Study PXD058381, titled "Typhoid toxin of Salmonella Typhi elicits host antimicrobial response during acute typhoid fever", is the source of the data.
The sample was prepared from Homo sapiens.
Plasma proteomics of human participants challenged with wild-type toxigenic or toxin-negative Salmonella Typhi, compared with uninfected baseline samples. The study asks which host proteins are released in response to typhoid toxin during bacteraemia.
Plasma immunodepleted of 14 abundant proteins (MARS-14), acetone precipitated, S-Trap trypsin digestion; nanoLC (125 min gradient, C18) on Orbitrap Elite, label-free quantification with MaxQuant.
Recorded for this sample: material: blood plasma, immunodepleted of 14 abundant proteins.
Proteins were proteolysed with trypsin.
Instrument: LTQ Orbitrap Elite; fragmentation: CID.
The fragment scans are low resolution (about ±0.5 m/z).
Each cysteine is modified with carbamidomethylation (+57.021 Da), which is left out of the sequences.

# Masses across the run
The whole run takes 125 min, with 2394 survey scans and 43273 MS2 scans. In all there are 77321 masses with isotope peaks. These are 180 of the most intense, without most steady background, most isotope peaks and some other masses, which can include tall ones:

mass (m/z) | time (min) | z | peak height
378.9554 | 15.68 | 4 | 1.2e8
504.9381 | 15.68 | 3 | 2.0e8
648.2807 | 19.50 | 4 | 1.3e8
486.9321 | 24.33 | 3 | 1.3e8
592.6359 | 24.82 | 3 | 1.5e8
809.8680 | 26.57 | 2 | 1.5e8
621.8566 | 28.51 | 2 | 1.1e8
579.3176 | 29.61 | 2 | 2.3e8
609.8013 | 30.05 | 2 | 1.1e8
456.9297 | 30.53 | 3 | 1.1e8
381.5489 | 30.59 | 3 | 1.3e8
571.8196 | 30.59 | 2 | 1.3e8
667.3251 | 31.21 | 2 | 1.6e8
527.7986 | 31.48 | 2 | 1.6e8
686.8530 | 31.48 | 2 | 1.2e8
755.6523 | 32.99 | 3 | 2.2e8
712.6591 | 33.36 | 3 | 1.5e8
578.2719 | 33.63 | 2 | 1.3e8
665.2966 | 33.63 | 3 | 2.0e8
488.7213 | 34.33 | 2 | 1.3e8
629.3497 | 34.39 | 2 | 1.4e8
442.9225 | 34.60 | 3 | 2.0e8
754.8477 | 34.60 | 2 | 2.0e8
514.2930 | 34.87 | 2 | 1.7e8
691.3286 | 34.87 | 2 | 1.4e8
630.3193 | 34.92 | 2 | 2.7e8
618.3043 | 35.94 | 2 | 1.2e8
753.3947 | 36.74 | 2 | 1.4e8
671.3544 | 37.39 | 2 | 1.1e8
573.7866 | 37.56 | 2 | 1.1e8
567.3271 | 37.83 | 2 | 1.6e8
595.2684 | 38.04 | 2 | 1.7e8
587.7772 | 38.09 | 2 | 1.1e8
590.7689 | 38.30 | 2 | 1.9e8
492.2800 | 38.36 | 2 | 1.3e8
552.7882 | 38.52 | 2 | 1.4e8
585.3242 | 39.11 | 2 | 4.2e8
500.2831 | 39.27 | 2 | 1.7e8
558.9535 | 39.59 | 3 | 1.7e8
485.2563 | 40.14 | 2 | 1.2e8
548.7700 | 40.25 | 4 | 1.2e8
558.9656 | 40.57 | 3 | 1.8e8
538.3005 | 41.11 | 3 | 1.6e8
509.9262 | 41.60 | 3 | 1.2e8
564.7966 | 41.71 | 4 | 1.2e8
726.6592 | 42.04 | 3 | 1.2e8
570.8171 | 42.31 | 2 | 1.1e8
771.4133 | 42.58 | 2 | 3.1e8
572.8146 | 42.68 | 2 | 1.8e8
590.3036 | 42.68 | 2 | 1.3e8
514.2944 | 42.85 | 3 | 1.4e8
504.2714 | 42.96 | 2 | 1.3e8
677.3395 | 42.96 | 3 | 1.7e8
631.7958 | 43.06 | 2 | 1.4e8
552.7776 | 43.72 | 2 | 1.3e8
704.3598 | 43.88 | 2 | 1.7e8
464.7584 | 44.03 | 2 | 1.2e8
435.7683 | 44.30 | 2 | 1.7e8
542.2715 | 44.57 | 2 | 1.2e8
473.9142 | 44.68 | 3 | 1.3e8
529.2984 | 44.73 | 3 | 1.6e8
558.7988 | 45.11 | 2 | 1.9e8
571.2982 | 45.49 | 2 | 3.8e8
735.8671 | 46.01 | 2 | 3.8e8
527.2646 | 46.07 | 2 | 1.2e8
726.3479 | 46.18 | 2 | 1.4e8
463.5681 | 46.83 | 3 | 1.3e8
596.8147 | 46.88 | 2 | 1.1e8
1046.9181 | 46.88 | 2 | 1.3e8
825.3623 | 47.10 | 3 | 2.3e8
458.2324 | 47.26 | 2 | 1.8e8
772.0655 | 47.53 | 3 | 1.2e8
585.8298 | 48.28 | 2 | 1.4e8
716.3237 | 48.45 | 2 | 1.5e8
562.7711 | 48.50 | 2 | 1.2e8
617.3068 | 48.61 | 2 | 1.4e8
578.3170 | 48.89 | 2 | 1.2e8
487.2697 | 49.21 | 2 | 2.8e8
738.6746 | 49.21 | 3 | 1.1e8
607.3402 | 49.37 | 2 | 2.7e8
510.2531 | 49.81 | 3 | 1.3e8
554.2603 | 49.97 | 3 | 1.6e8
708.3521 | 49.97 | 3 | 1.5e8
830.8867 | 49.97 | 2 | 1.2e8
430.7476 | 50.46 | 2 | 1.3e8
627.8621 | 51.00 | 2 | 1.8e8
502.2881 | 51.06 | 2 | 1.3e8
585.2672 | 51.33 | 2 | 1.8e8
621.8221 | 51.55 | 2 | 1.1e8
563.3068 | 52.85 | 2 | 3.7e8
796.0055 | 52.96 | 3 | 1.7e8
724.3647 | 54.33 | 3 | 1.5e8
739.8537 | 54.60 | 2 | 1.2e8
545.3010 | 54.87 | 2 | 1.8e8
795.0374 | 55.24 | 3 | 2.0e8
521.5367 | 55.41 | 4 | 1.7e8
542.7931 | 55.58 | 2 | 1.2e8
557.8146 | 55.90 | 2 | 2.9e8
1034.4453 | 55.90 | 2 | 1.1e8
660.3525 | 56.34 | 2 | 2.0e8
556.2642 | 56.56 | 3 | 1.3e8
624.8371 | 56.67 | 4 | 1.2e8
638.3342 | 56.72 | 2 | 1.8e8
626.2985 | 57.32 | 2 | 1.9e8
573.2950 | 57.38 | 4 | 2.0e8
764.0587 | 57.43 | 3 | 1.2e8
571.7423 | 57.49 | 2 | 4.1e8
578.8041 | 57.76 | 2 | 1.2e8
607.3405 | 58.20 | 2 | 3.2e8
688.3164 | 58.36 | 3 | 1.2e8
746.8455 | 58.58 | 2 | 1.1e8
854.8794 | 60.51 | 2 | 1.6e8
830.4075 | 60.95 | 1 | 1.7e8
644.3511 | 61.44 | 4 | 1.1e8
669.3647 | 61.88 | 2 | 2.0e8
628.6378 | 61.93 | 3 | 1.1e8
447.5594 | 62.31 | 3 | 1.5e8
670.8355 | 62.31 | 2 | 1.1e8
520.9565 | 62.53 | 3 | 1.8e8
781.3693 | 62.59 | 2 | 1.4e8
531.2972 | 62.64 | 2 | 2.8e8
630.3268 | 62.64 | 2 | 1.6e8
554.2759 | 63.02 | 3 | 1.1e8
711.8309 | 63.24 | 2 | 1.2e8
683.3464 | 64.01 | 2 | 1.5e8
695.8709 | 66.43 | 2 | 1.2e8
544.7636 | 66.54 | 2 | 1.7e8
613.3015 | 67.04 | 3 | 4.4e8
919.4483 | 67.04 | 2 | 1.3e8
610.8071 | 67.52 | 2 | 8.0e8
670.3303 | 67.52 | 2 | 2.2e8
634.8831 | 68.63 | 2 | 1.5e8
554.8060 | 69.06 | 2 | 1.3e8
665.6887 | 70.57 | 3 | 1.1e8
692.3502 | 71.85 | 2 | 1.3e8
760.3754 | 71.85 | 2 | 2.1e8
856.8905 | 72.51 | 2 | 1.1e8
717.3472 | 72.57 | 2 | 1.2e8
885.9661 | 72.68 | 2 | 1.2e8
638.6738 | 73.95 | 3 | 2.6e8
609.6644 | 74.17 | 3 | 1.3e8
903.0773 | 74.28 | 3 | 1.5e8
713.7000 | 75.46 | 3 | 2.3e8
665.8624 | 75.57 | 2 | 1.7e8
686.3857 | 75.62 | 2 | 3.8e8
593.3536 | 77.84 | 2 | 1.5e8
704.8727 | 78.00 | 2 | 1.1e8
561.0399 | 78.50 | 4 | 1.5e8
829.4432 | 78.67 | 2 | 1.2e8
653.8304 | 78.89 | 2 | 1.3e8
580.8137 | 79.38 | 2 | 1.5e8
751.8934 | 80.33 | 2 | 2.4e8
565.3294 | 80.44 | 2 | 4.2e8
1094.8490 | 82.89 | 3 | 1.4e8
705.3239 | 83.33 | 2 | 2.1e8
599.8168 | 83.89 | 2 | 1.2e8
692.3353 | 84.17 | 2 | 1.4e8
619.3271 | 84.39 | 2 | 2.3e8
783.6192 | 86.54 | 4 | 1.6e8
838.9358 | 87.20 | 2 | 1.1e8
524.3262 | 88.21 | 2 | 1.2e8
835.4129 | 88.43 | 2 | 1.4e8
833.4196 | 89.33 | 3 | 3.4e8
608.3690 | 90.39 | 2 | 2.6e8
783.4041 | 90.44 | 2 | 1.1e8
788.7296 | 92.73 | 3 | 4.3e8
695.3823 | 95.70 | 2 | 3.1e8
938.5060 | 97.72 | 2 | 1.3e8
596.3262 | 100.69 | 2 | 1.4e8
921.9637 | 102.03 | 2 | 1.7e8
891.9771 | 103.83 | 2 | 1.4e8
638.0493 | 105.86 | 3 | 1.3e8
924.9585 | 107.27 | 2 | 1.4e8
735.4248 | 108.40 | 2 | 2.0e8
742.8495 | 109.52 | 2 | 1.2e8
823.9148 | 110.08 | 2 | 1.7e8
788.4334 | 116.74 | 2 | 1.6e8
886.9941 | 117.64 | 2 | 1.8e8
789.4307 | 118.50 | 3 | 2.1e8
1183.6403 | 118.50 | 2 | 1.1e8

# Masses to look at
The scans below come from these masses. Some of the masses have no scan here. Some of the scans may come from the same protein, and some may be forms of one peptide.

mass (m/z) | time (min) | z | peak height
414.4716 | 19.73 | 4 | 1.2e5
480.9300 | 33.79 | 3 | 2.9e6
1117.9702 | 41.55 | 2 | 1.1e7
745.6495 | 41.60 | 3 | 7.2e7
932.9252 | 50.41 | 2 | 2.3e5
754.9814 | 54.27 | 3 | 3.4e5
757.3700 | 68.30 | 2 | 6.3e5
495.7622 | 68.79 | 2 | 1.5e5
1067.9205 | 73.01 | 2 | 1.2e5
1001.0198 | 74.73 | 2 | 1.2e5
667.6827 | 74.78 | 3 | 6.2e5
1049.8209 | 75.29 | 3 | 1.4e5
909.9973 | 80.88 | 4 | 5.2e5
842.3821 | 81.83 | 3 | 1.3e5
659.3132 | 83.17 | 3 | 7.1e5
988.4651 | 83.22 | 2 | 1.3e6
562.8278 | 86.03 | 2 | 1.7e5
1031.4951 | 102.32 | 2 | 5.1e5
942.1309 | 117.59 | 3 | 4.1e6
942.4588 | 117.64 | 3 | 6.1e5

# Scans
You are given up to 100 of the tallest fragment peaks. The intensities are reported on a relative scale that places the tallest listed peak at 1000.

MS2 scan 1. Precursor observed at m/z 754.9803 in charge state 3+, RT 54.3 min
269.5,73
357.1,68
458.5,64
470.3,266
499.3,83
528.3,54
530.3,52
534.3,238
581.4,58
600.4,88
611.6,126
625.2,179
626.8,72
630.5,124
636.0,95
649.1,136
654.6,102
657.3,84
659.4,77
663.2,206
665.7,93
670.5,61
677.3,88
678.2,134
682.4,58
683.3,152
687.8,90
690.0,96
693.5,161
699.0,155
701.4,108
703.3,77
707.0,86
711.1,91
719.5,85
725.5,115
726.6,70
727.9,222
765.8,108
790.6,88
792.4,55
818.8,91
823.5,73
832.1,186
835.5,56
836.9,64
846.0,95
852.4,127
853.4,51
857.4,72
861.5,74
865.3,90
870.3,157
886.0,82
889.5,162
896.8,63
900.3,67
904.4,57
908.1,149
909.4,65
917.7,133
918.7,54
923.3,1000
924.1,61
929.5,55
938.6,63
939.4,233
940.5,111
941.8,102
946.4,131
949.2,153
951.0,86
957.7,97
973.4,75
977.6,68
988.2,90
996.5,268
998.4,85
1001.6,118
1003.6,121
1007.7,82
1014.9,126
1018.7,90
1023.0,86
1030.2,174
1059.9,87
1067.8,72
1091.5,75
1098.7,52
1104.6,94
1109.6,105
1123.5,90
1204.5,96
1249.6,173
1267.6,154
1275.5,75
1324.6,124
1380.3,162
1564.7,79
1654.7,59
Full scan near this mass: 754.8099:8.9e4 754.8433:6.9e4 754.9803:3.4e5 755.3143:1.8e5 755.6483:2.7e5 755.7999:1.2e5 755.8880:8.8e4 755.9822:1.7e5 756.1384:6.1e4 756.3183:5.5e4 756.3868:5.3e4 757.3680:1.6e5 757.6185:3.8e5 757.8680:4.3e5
Best match: [+27.9949]-KEDSCQLGYSAGPCMGMTSR 45%; else K[+27.9949]EDSCQLGYSAGPCMGMTSR 30%; else KEDS[+27.9949]CQLGYSAGPCMGMTSR 15%
Positional isomers that this scan does not fully resolve.
Protein: Protein AMBP (AMBP, P02760)
Interpreted peaks, taking the likeliest candidate:
470.3 → b4-H2O+ or y8++
534.3 → y10++ or y5-NH3+
659.4 → y12++
663.2 → b12++
682.4 → y6+
687.8 → y13++
861.5 → a7+
889.5 → b7+
923.3 → y17-H2O++ or y17-NH3++
929.5 → b8-NH3+
939.4 → y8+
940.5 → y8+ isotope
946.4 → b8+
951.0 → b17++
996.5 → y9+
1001.6 → b18++
1091.5 → b9-H2O+
1109.6 → b9+
1249.6 → b11-H2O+
1267.6 → b11+
1324.6 → b12+
1564.7 → b14-NH3+

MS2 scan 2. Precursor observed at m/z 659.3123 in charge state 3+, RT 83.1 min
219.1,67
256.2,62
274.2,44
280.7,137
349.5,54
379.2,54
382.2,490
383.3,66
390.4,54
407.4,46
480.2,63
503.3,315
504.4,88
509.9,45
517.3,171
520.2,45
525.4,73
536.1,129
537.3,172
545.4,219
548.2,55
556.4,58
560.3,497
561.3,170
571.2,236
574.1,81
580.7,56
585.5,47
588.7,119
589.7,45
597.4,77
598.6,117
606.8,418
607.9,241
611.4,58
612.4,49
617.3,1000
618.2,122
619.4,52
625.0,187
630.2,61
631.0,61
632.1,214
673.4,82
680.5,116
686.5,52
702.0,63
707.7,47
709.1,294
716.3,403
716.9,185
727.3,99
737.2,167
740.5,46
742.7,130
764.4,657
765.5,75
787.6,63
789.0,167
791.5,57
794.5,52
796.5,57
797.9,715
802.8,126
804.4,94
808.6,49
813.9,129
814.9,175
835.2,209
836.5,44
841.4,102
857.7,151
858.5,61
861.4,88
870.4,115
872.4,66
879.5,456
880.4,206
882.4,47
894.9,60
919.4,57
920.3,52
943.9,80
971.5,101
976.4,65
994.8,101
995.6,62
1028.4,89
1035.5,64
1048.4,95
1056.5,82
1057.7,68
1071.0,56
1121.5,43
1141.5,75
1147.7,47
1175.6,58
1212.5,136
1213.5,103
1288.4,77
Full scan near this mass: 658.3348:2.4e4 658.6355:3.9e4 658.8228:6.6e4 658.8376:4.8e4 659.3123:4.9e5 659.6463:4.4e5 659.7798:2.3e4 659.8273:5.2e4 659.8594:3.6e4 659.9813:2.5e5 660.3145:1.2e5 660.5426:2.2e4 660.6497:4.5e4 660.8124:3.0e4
Best match: AFYYPEEAGLAFGGPGSSR 99%
Protein: Dopamine beta-hydroxylase (DBH, P09172)
Interpreted peaks:
219.1 → b2+
280.7 → y6++
382.2 → b3+
383.3 → b3+ isotope
503.3 → y5+
504.4 → y5+ isotope
517.3 → a4+
545.4 → b4+
560.3 → y6+
561.3 → y6+ isotope
571.2 → b10++
606.8 → b11++
617.3 → y7+
618.2 → y7+ isotope
680.5 → b12++
709.1 → b13++
716.3 → y15++
764.4 → y8+
765.5 → y8+ isotope
789.0 → y16-H2O++
797.9 → y16++
870.4 → y17-H2O++
872.4 → a7+
879.5 → y17++
882.4 → b7-H2O+
971.5 → b8+
1028.4 → b9+
1141.5 → b10+
1212.5 → b11+
1213.5 → b11+ isotope

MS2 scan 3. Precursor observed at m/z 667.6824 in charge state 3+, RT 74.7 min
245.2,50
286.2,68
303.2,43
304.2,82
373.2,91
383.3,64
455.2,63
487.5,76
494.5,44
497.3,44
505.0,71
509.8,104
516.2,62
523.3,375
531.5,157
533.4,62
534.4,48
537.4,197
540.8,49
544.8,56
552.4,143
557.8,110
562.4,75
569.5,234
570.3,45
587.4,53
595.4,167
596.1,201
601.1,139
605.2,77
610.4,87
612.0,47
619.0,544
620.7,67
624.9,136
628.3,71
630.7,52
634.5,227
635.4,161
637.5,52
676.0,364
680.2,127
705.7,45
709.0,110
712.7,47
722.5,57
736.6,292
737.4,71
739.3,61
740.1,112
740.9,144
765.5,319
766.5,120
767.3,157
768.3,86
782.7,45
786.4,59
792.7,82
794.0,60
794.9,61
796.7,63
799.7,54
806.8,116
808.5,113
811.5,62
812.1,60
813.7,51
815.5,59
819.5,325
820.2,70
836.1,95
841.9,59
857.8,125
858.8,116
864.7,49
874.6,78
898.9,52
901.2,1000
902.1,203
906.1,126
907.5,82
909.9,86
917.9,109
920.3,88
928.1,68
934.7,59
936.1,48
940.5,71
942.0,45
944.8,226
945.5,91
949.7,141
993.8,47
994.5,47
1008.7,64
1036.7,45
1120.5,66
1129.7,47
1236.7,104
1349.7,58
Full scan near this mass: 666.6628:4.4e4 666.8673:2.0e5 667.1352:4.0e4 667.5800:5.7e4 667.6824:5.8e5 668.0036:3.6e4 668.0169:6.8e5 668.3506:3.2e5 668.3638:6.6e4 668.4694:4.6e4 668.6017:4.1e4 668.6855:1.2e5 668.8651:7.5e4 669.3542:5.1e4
Best match: LSSELNHVQEVLEGYK[+27.9949]K 85%; else other 15%
Interpreted peaks:
286.2 → y2-NH3+
303.2 → y2+
497.3 → y8++
523.3 → y4+
552.4 → y9-H2O++
569.5 → b10++
601.1 → y15+++
619.0 → b11++
736.6 → y12++
740.1 → b13++
765.5 → y6+
766.5 → y6+ isotope
857.8 → y14++
901.2 → y15++
928.1 → b16++
944.8 → y16++
1236.7 → b11+
1349.7 → b12+

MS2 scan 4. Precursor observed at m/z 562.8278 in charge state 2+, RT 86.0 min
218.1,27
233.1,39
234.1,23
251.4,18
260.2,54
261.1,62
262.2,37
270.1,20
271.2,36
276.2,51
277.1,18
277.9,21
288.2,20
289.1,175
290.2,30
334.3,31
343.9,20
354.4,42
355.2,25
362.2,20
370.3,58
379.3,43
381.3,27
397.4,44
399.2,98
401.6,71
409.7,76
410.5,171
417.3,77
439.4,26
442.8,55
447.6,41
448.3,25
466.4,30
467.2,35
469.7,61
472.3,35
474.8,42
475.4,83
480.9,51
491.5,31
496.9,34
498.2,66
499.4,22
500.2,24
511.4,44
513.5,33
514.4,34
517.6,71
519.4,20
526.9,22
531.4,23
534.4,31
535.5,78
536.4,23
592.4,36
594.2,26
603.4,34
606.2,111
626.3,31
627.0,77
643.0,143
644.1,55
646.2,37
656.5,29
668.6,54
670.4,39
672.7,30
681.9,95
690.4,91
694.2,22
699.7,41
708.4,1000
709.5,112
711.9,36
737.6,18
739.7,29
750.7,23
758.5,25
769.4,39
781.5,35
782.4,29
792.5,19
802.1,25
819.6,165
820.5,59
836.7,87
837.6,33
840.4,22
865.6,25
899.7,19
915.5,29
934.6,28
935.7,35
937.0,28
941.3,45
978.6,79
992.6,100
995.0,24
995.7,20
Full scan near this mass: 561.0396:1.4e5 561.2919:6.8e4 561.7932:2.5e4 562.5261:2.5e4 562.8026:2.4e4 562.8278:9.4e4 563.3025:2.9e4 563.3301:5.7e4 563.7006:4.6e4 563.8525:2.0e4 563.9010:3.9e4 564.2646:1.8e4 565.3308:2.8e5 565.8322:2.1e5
Best match: [+27.9949]-LFQPLTHLK 85%; else other 15%
Protein: Carboxypeptidase N subunit 2 (CPN2, P22792)
Interpreted peaks:
260.2 → y2+
261.1 → a2+
271.2 → b2-H2O+
289.1 → b2+
397.4 → y3+
399.2 → b3-H2O+
417.3 → b3+
690.4 → y6-H2O+
708.4 → y6+
709.5 → y6+ isotope
819.6 → y7-NH3+
820.5 → y7-NH3+ isotope
836.7 → y7+
837.6 → y7+ isotope
865.6 → b7+
978.6 → b8+

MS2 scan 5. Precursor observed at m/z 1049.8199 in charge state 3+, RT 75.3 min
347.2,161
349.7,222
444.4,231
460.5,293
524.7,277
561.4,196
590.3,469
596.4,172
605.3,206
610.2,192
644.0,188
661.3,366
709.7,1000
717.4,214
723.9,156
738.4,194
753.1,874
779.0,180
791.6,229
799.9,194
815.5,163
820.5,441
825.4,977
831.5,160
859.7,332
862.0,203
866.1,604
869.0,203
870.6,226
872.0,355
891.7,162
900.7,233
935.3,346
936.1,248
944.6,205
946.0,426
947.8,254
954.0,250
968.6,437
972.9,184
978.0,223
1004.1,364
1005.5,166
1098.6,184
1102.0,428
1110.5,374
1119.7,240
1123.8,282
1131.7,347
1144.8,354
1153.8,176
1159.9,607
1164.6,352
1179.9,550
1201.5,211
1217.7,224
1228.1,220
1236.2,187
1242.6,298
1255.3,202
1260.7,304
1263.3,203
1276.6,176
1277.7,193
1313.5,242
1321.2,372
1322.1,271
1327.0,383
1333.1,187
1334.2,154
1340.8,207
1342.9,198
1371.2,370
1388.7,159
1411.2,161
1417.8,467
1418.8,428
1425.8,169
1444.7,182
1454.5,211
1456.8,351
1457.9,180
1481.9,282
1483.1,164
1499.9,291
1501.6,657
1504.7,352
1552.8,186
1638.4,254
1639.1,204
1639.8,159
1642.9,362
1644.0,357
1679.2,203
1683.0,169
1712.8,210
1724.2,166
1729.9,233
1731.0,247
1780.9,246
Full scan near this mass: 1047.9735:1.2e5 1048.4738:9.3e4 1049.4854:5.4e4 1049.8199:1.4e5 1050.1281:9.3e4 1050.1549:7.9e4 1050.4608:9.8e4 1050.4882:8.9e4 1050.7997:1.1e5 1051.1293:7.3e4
Best match: KYDFYINVCGPVSVSPCQPDSGACQVAK as its M+1 isotope 90%
Protein: Cation-independent mannose-6-phosphate receptor (IGF2R, P11717)
Interpreted peaks:
605.3 → y5+
709.7 → y13++
717.4 → b5+
753.1 → y14++
820.5 → y8+
935.3 → y9+
936.1 → y9+ isotope
944.6 → b7+
972.9 → y19++
1102.0 → y21++
1236.2 → b22++
1242.6 → b10-H2O+
1260.7 → b10+
1340.8 → b11-NH3+
1417.8 → y13+
1418.8 → y13+ isotope
1456.8 → b12+
1457.9 → b12+ isotope
1504.7 → y14+
1642.9 → b14+
1644.0 → b14+ isotope
1729.9 → b15+
1731.0 → b15+ isotope

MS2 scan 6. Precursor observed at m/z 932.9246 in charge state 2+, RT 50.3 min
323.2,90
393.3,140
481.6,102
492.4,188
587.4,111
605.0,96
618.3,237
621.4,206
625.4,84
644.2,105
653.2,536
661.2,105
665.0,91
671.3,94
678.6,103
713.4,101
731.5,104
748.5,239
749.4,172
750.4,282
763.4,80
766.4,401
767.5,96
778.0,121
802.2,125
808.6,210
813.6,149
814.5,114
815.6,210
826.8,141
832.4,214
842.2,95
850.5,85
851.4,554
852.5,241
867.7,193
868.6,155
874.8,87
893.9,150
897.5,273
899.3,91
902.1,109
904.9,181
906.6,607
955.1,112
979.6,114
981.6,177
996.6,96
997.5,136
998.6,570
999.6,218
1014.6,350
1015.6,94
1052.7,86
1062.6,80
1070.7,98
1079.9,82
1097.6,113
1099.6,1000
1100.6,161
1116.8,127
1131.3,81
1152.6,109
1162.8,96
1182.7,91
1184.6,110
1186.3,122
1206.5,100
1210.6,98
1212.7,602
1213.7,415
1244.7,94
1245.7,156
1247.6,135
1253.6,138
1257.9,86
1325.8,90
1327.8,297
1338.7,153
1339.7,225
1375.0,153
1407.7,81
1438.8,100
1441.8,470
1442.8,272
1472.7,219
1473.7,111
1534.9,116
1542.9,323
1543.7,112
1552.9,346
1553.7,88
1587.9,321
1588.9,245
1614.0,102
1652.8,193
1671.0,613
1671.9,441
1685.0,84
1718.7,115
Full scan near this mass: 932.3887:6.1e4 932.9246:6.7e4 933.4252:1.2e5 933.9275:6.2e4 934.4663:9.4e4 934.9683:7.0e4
Best match: GHGATNDLTFTEEVDMK 99%
Protein: Inter-alpha-trypsin inhibitor heavy chain H3 (ITIH3, Q06033)
Interpreted peaks:
323.2 → b4+
393.3 → y3+
492.4 → y4+
621.4 → y5+
625.4 → a7+
653.2 → b7+
748.5 → b8-H2O+
750.4 → y6+
766.4 → b8+
767.5 → b8+ isotope
851.4 → y7+
852.5 → y7+ isotope
981.6 → y8-NH3+
996.6 → b10-H2O+
997.5 → b10-NH3+
998.6 → y8+
999.6 → y8+ isotope
1014.6 → b10+
1015.6 → b10+ isotope
1097.6 → b11-H2O+
1099.6 → y9+
1100.6 → y9+ isotope
1212.7 → y10+
1213.7 → y10+ isotope
1244.7 → b12+
1327.8 → y11+
1441.8 → y12+
1442.8 → y12+ isotope
1472.7 → b14+
1473.7 → b14+ isotope
1542.9 → y13+
1543.7 → y13+ isotope
1587.9 → b15+
1588.9 → b15+ isotope
1614.0 → y14+
1652.8 → y15-H2O+
1671.0 → y15+
1671.9 → y15+ isotope
1718.7 → b16+

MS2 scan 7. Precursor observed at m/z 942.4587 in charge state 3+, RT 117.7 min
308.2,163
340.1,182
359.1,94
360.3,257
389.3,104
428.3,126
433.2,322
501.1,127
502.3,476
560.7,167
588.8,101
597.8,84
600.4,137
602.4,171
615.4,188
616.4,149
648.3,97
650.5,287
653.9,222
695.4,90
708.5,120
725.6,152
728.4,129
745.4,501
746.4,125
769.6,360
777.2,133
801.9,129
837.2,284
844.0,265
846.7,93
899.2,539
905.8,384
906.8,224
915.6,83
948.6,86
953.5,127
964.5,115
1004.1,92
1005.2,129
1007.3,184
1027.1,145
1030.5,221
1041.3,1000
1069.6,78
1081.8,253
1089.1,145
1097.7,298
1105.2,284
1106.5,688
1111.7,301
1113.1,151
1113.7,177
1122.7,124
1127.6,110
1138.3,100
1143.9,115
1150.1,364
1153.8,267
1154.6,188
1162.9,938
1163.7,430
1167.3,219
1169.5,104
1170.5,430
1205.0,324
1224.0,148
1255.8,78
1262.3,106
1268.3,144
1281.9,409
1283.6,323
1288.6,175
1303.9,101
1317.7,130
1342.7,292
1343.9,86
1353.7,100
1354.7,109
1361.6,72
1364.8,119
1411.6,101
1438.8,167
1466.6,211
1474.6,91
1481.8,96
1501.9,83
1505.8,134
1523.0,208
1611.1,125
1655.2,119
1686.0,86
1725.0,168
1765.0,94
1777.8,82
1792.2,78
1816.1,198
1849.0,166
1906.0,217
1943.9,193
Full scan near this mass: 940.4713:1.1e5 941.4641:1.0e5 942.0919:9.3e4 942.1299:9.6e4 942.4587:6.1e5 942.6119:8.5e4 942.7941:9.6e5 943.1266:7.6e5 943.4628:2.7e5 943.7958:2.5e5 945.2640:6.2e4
Best match: LFLGALPGEDSSTSFCLN[+0.9840]GLWAQGQR 98%
Protein: Sex hormone-binding globulin (SHBG, P04278)
Interpreted peaks:
360.3 → y3+
502.3 → b5+
615.4 → b6+
728.4 → y6-NH3+
745.4 → y6+
746.4 → y6+ isotope
769.6 → y13++ or b8+
915.6 → y8+
964.5 → y17++
1030.5 → y9+
1041.3 → b20++
1162.9 → y21++
1169.5 → b22++ or b12-H2O+
1262.3 → b24++
1288.6 → b13+
1303.9 → y11+
1523.0 → b15+

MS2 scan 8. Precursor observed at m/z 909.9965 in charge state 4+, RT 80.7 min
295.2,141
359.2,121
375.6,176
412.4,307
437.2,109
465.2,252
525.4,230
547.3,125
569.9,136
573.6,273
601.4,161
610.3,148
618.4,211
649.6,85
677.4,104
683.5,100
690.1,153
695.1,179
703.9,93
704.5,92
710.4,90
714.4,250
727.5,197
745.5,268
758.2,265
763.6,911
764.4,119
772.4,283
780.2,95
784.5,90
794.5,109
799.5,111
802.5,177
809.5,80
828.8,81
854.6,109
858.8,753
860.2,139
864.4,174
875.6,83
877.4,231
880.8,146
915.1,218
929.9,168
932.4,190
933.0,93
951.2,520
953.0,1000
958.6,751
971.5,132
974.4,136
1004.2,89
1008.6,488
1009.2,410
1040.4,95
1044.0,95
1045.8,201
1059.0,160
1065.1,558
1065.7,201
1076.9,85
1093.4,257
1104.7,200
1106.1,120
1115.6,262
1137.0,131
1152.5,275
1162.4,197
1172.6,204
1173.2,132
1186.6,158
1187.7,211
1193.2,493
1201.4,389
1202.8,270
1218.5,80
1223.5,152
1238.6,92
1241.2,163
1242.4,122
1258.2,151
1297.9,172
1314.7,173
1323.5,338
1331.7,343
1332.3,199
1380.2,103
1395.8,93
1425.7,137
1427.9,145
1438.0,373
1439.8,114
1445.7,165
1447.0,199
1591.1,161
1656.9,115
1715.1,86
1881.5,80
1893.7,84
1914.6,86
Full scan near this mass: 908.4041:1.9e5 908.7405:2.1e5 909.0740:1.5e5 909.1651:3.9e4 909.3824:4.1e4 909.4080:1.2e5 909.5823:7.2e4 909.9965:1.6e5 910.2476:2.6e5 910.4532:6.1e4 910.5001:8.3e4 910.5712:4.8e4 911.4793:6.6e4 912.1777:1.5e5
Best match: MAEEQKEKYLGLYTILPSELSLQLAEVALDLK as its M+1 isotope 30%; else other 70%
Protein: Nesprin-1 (SYNE1, Q8NF91), if the peptide is right
Interpreted peaks:
359.2 → b6++
858.8 → y8+
971.5 → y9+
974.4 → b8+
1331.7 → y24++
1395.8 → y25++ or y13-NH3+
1425.7 → b25++

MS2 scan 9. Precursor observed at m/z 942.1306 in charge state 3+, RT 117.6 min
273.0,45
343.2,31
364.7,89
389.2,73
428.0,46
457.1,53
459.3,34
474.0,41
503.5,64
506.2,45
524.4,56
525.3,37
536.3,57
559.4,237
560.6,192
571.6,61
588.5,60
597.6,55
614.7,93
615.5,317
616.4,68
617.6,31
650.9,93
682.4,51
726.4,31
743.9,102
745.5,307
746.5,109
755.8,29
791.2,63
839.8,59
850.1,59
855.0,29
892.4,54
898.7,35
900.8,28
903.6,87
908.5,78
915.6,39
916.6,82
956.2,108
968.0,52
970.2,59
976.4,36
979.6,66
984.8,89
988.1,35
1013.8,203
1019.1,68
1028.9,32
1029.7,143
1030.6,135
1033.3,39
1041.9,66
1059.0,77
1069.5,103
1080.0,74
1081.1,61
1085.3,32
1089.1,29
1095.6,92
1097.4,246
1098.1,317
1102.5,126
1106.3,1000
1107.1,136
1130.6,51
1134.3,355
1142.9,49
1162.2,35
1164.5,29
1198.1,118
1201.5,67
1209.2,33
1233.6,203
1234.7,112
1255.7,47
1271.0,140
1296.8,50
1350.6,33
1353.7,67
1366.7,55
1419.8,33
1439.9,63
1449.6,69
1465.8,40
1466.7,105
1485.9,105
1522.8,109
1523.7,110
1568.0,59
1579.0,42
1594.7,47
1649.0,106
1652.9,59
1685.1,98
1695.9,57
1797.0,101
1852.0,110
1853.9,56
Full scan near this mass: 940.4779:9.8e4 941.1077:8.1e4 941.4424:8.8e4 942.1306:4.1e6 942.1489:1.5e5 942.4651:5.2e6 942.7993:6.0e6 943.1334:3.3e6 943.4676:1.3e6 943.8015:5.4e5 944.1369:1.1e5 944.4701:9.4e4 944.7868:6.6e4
Against scan 7, this peptide measures about 0.98 Da lighter. Shared peaks include scan 7's b6+, b15+, y6+ and y8+.
Best match: LFLGALPGEDSSTSFCLNGLWAQGQR 90%
Protein: Sex hormone-binding globulin (SHBG, P04278)
Interpreted peaks:
559.4 → y5+
615.5 → b6+
616.4 → b6+ isotope
745.5 → y6+
746.5 → y6+ isotope
915.6 → y8+
1029.7 → y9+
1162.2 → y21++
1522.8 → b15+
1523.7 → b15+ isotope

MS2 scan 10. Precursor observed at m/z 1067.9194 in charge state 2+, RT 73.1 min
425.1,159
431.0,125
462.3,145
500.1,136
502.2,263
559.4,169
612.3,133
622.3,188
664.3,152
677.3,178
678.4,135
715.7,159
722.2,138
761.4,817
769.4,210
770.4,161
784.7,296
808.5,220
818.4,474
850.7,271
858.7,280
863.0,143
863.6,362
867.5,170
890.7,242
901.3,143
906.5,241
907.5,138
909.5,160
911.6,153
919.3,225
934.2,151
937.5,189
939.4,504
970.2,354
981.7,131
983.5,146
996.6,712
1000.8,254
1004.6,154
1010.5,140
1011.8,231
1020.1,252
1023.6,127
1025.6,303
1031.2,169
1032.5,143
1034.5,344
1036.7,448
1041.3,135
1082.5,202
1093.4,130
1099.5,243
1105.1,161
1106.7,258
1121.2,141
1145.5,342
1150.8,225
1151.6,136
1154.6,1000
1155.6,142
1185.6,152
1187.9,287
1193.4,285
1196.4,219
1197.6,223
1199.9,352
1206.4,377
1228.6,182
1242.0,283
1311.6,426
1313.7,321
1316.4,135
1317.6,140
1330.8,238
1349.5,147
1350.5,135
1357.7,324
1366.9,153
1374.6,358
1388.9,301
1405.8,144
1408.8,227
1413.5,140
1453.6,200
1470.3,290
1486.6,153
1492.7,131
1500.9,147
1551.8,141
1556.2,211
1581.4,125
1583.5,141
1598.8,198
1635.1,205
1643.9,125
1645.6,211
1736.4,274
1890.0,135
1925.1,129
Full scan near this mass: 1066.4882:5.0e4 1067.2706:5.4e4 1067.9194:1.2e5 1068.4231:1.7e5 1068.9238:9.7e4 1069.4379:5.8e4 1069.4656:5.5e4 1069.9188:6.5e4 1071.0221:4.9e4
Best match: [+27.9949]-EDSCQLGYSAGPCMGMTSR 40%; else other 60%
Protein: Protein AMBP (AMBP, P02760), if the peptide is right
Interpreted peaks:
502.2 → b4-H2O+
761.4 → b6+
808.5 → y15++
818.4 → b7+
939.4 → y8+
996.6 → y9+
1154.6 → y11+
1155.6 → y11+ isotope
1196.4 → b11+
1317.6 → y12+
1357.7 → y13-NH3+
1374.6 → y13+
1453.6 → b13+
1598.8 → y15-NH3+

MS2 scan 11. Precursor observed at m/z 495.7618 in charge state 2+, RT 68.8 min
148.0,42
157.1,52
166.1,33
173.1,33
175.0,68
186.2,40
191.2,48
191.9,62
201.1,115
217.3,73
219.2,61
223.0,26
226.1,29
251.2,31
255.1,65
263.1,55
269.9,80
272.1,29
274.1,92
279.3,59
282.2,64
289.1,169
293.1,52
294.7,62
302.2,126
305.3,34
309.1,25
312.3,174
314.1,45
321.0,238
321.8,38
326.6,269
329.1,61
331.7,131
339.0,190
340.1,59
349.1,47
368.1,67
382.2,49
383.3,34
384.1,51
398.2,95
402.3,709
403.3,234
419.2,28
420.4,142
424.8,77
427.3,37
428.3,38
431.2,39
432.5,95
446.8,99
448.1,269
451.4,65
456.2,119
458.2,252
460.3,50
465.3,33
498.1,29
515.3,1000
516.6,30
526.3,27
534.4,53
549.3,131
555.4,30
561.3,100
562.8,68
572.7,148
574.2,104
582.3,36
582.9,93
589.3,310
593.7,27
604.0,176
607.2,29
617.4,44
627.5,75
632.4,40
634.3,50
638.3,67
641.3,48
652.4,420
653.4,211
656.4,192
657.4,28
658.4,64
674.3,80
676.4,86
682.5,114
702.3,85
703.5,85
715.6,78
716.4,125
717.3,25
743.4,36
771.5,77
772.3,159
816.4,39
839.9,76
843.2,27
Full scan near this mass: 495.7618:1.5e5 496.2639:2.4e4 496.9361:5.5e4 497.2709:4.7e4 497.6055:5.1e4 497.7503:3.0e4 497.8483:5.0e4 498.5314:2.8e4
Best match: [+27.9949]-YFHLINR 85%; else other 15%
Protein: Dopamine beta-hydroxylase (DBH, P09172)
Interpreted peaks:
157.1 → y1-H2O+
272.1 → y2-NH3+
289.1 → y2+
339.0 → b2+
402.3 → y3+
403.3 → y3+ isotope
448.1 → a3+
458.2 → b3-H2O+
515.3 → y4+
561.3 → a4+
589.3 → b4+
652.4 → y5+
653.4 → y5+ isotope
674.3 → a5+
702.3 → b5+
816.4 → b6+

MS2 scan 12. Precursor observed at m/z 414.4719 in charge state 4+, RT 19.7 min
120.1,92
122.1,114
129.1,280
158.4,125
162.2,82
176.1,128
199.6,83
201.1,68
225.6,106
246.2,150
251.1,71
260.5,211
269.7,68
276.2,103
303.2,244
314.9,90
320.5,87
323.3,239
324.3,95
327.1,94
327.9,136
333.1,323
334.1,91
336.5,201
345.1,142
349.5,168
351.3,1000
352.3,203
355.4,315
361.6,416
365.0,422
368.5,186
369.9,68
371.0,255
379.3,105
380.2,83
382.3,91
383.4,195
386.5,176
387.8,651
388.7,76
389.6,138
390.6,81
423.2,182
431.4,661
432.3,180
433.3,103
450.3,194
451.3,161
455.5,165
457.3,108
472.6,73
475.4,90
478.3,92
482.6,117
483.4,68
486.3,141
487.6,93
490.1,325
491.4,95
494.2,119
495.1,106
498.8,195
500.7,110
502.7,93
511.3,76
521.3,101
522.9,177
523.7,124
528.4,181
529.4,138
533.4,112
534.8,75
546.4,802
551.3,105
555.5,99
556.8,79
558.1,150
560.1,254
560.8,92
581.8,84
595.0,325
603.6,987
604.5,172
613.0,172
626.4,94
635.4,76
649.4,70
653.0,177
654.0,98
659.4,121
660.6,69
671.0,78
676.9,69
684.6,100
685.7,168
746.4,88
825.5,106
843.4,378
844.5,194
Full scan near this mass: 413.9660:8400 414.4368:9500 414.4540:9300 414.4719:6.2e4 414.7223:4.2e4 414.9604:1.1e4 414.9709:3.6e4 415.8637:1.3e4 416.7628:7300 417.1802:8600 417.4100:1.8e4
Best match: [+27.9949]-KGHVSFKPSLDQQR 50%; else K[+27.9949]GHVSFKPSLDQQR 25%; else other 25%
Positional isomers that this scan does not fully resolve.
Protein: Inter-alpha-trypsin inhibitor heavy chain H3 (ITIH3, Q06033), if the peptide is right
Interpreted peaks, taking the likeliest candidate:
120.1 → Imm-F
176.1 → b3++
303.2 → y2+
323.3 → a3+
333.1 → b9+++
351.3 → b3+
352.3 → b3+ isotope
431.4 → y3+
450.3 → b4+
455.5 → b8++
486.3 → y8++
490.1 → b9-H2O++
528.4 → y4-H2O+
546.4 → y4+
555.5 → b10++
560.1 → y9++
603.6 → y10++
613.0 → b11++
653.0 → y11++
659.4 → y5+
676.9 → b12++
746.4 → y6+
843.4 → y7+
844.5 → y7+ isotope

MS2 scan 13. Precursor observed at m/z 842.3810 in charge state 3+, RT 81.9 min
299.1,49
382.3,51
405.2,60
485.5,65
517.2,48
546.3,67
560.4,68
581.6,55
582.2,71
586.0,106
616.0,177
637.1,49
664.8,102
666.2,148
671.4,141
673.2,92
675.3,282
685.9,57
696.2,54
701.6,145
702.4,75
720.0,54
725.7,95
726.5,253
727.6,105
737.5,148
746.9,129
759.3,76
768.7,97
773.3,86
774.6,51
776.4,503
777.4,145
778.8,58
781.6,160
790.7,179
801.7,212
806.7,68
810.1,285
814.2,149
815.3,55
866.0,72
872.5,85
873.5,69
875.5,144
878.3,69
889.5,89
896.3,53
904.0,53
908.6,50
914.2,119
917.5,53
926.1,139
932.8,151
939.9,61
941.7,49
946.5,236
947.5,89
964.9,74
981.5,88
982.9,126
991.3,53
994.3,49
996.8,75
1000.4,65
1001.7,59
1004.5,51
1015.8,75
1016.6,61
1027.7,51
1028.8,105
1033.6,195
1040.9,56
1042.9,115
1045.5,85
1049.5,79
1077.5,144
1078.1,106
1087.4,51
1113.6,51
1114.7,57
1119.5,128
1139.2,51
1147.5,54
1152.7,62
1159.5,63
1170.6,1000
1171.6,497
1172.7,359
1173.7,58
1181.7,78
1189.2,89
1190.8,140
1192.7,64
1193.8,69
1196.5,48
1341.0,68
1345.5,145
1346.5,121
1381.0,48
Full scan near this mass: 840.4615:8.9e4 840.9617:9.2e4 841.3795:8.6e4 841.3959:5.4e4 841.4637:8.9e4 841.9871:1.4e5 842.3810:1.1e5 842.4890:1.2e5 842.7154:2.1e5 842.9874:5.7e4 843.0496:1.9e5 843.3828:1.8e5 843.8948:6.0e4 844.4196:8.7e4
Best match: [+27.9949]-MGIQHAYSENADFSGLTEDNGLK 85%; else other 15%
Protein: Thyroxine-binding globulin (SERPINA7, P05543)
Interpreted peaks:
517.2 → y10++
546.3 → y5+
616.0 → b11++
666.2 → b6+
673.2 → b12++
675.3 → y6+
746.9 → b13++
759.3 → y7-NH3+
776.4 → y7+
777.4 → y7+ isotope
790.7 → b14++
810.1 → b15-H2O++
872.5 → y8-NH3+
875.5 → b16++
889.5 → y8+
926.1 → b17++
946.5 → y9+
947.5 → y9+ isotope
981.5 → b18-H2O++
1033.6 → y10+
1045.5 → b9+
1159.5 → b10+
1345.5 → b12+
1346.5 → b12+ isotope

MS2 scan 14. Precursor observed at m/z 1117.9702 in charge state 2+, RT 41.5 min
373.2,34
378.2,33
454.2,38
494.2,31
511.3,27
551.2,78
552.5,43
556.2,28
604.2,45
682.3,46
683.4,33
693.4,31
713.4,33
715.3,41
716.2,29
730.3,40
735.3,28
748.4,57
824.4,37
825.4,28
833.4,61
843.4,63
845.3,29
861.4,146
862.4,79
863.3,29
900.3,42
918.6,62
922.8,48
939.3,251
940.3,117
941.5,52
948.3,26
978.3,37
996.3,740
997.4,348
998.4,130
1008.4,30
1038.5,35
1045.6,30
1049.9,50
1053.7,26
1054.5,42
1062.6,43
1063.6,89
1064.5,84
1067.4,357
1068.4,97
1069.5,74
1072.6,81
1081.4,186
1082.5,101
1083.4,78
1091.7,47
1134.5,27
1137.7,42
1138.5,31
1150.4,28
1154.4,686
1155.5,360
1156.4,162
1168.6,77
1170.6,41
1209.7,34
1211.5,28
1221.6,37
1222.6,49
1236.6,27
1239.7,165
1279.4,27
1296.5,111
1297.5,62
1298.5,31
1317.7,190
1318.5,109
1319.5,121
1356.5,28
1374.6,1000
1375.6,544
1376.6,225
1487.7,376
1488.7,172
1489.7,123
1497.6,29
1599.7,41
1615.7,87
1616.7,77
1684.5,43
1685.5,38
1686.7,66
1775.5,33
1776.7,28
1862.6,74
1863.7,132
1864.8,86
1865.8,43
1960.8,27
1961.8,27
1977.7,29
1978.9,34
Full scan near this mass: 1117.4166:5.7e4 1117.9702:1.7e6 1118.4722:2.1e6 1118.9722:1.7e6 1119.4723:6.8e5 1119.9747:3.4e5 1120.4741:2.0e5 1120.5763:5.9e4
Best match: KEDSCQLGYSAGPCMGMTSR 99%
Protein: Protein AMBP (AMBP, P02760)
Interpreted peaks:
373.2 → b3+
494.2 → y4+
551.2 → y5+
682.3 → y6+
730.3 → b6-H2O+
748.4 → b6+
824.4 → y7-H2O+
833.4 → a7+
843.4 → b7-H2O+
861.4 → b7+
862.4 → b7+ isotope
900.3 → b8-H2O+
939.3 → y8+
940.3 → y8+ isotope
978.3 → y9-H2O+
996.3 → y9+
997.4 → y9+ isotope
1067.4 → y10+
1068.4 → y10+ isotope
1081.4 → b9+
1082.5 → b9+ isotope
1150.4 → b10-H2O+
1154.4 → y11+
1155.5 → y11+ isotope
1168.6 → b10+
1211.5 → a11+
1221.6 → b11-H2O+
1239.7 → b11+
1279.4 → b12-NH3+
1296.5 → b12+
1297.5 → b12+ isotope
1317.7 → y12+
1318.5 → y12+ isotope
1356.5 → y13-H2O+
1374.6 → y13+
1375.6 → y13+ isotope
1487.7 → y14+
1488.7 → y14+ isotope
1615.7 → y15+
1616.7 → y15+ isotope
1684.5 → b15+
1685.5 → b15+ isotope
1960.8 → y18-NH3+
1961.8 → y18-NH3+ isotope
1977.7 → y18+
1978.9 → y18+ isotope

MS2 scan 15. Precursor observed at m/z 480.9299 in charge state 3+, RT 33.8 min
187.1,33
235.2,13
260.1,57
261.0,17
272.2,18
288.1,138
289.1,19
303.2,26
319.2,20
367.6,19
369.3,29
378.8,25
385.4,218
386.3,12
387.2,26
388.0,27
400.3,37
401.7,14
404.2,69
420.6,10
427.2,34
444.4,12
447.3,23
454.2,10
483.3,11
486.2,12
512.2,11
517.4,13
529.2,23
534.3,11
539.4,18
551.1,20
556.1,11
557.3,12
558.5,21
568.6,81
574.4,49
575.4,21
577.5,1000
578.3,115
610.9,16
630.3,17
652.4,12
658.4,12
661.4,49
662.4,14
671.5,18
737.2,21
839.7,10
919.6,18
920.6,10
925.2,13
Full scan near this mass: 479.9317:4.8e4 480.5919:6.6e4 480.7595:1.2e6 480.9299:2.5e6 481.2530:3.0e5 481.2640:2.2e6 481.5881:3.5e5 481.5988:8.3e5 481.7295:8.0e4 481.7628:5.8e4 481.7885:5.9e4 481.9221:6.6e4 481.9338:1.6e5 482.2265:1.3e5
Best match: TWPHFTATVKPR 85%; else other 15%
Protein: N-acetylmuramoyl-L-alanine amidase (PGLYRP2, Q96PD5)
Interpreted peaks:
260.1 → a2+
288.1 → b2+
385.4 → b3+ or y10+++
400.3 → y3+
529.2 → y9++
568.6 → y10-H2O++ or y10-NH3++
577.5 → y10++
661.4 → y11-H2O++

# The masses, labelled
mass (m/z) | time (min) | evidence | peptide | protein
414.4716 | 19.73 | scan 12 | [+27.9949]-KGHVSFKPSLDQQR (uncertain) | ITIH3, if the peptide is right
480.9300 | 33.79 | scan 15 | TWPHFTATVKPR | PGLYRP2
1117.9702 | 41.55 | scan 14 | KEDSCQLGYSAGPCMGMTSR | AMBP
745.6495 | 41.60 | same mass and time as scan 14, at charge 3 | KEDSCQLGYSAGPCMGMTSR | AMBP
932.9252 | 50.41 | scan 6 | GHGATNDLTFTEEVDMK | ITIH3
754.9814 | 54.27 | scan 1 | [+27.9949]-KEDSCQLGYSAGPCMGMTSR (site uncertain) | AMBP
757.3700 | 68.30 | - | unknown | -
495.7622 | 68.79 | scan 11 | [+27.9949]-YFHLINR | DBH
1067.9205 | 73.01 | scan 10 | [+27.9949]-EDSCQLGYSAGPCMGMTSR (only a guess) | AMBP, if the peptide is right
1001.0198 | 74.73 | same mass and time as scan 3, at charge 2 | LSSELNHVQEVLEGYK[+27.9949]K | -
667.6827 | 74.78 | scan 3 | LSSELNHVQEVLEGYK[+27.9949]K | -
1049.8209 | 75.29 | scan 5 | KYDFYINVCGPVSVSPCQPDSGACQVAK as its M+1 isotope | IGF2R
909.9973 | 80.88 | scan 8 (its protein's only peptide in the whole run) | MAEEQKEKYLGLYTILPSELSLQLAEVALDLK as its M+1 isotope (only a guess) | SYNE1, if the peptide is right (rests on one peptide)
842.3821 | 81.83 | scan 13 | [+27.9949]-MGIQHAYSENADFSGLTEDNGLK | SERPINA7
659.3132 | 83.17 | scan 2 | AFYYPEEAGLAFGGPGSSR | DBH
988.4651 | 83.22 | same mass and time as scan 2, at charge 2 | AFYYPEEAGLAFGGPGSSR | DBH
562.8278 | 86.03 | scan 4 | [+27.9949]-LFQPLTHLK | CPN2
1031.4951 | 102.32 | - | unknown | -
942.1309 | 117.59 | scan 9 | LFLGALPGEDSSTSFCLNGLWAQGQR | SHBG
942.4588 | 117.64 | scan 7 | LFLGALPGEDSSTSFCLN[+0.9840]GLWAQGQR | SHBG

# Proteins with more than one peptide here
- Scans 2 and 11: 2 peptides of Dopamine beta-hydroxylase (DBH, P09172). These scans cover residues 308-326 and 515-521 of its 617 residues.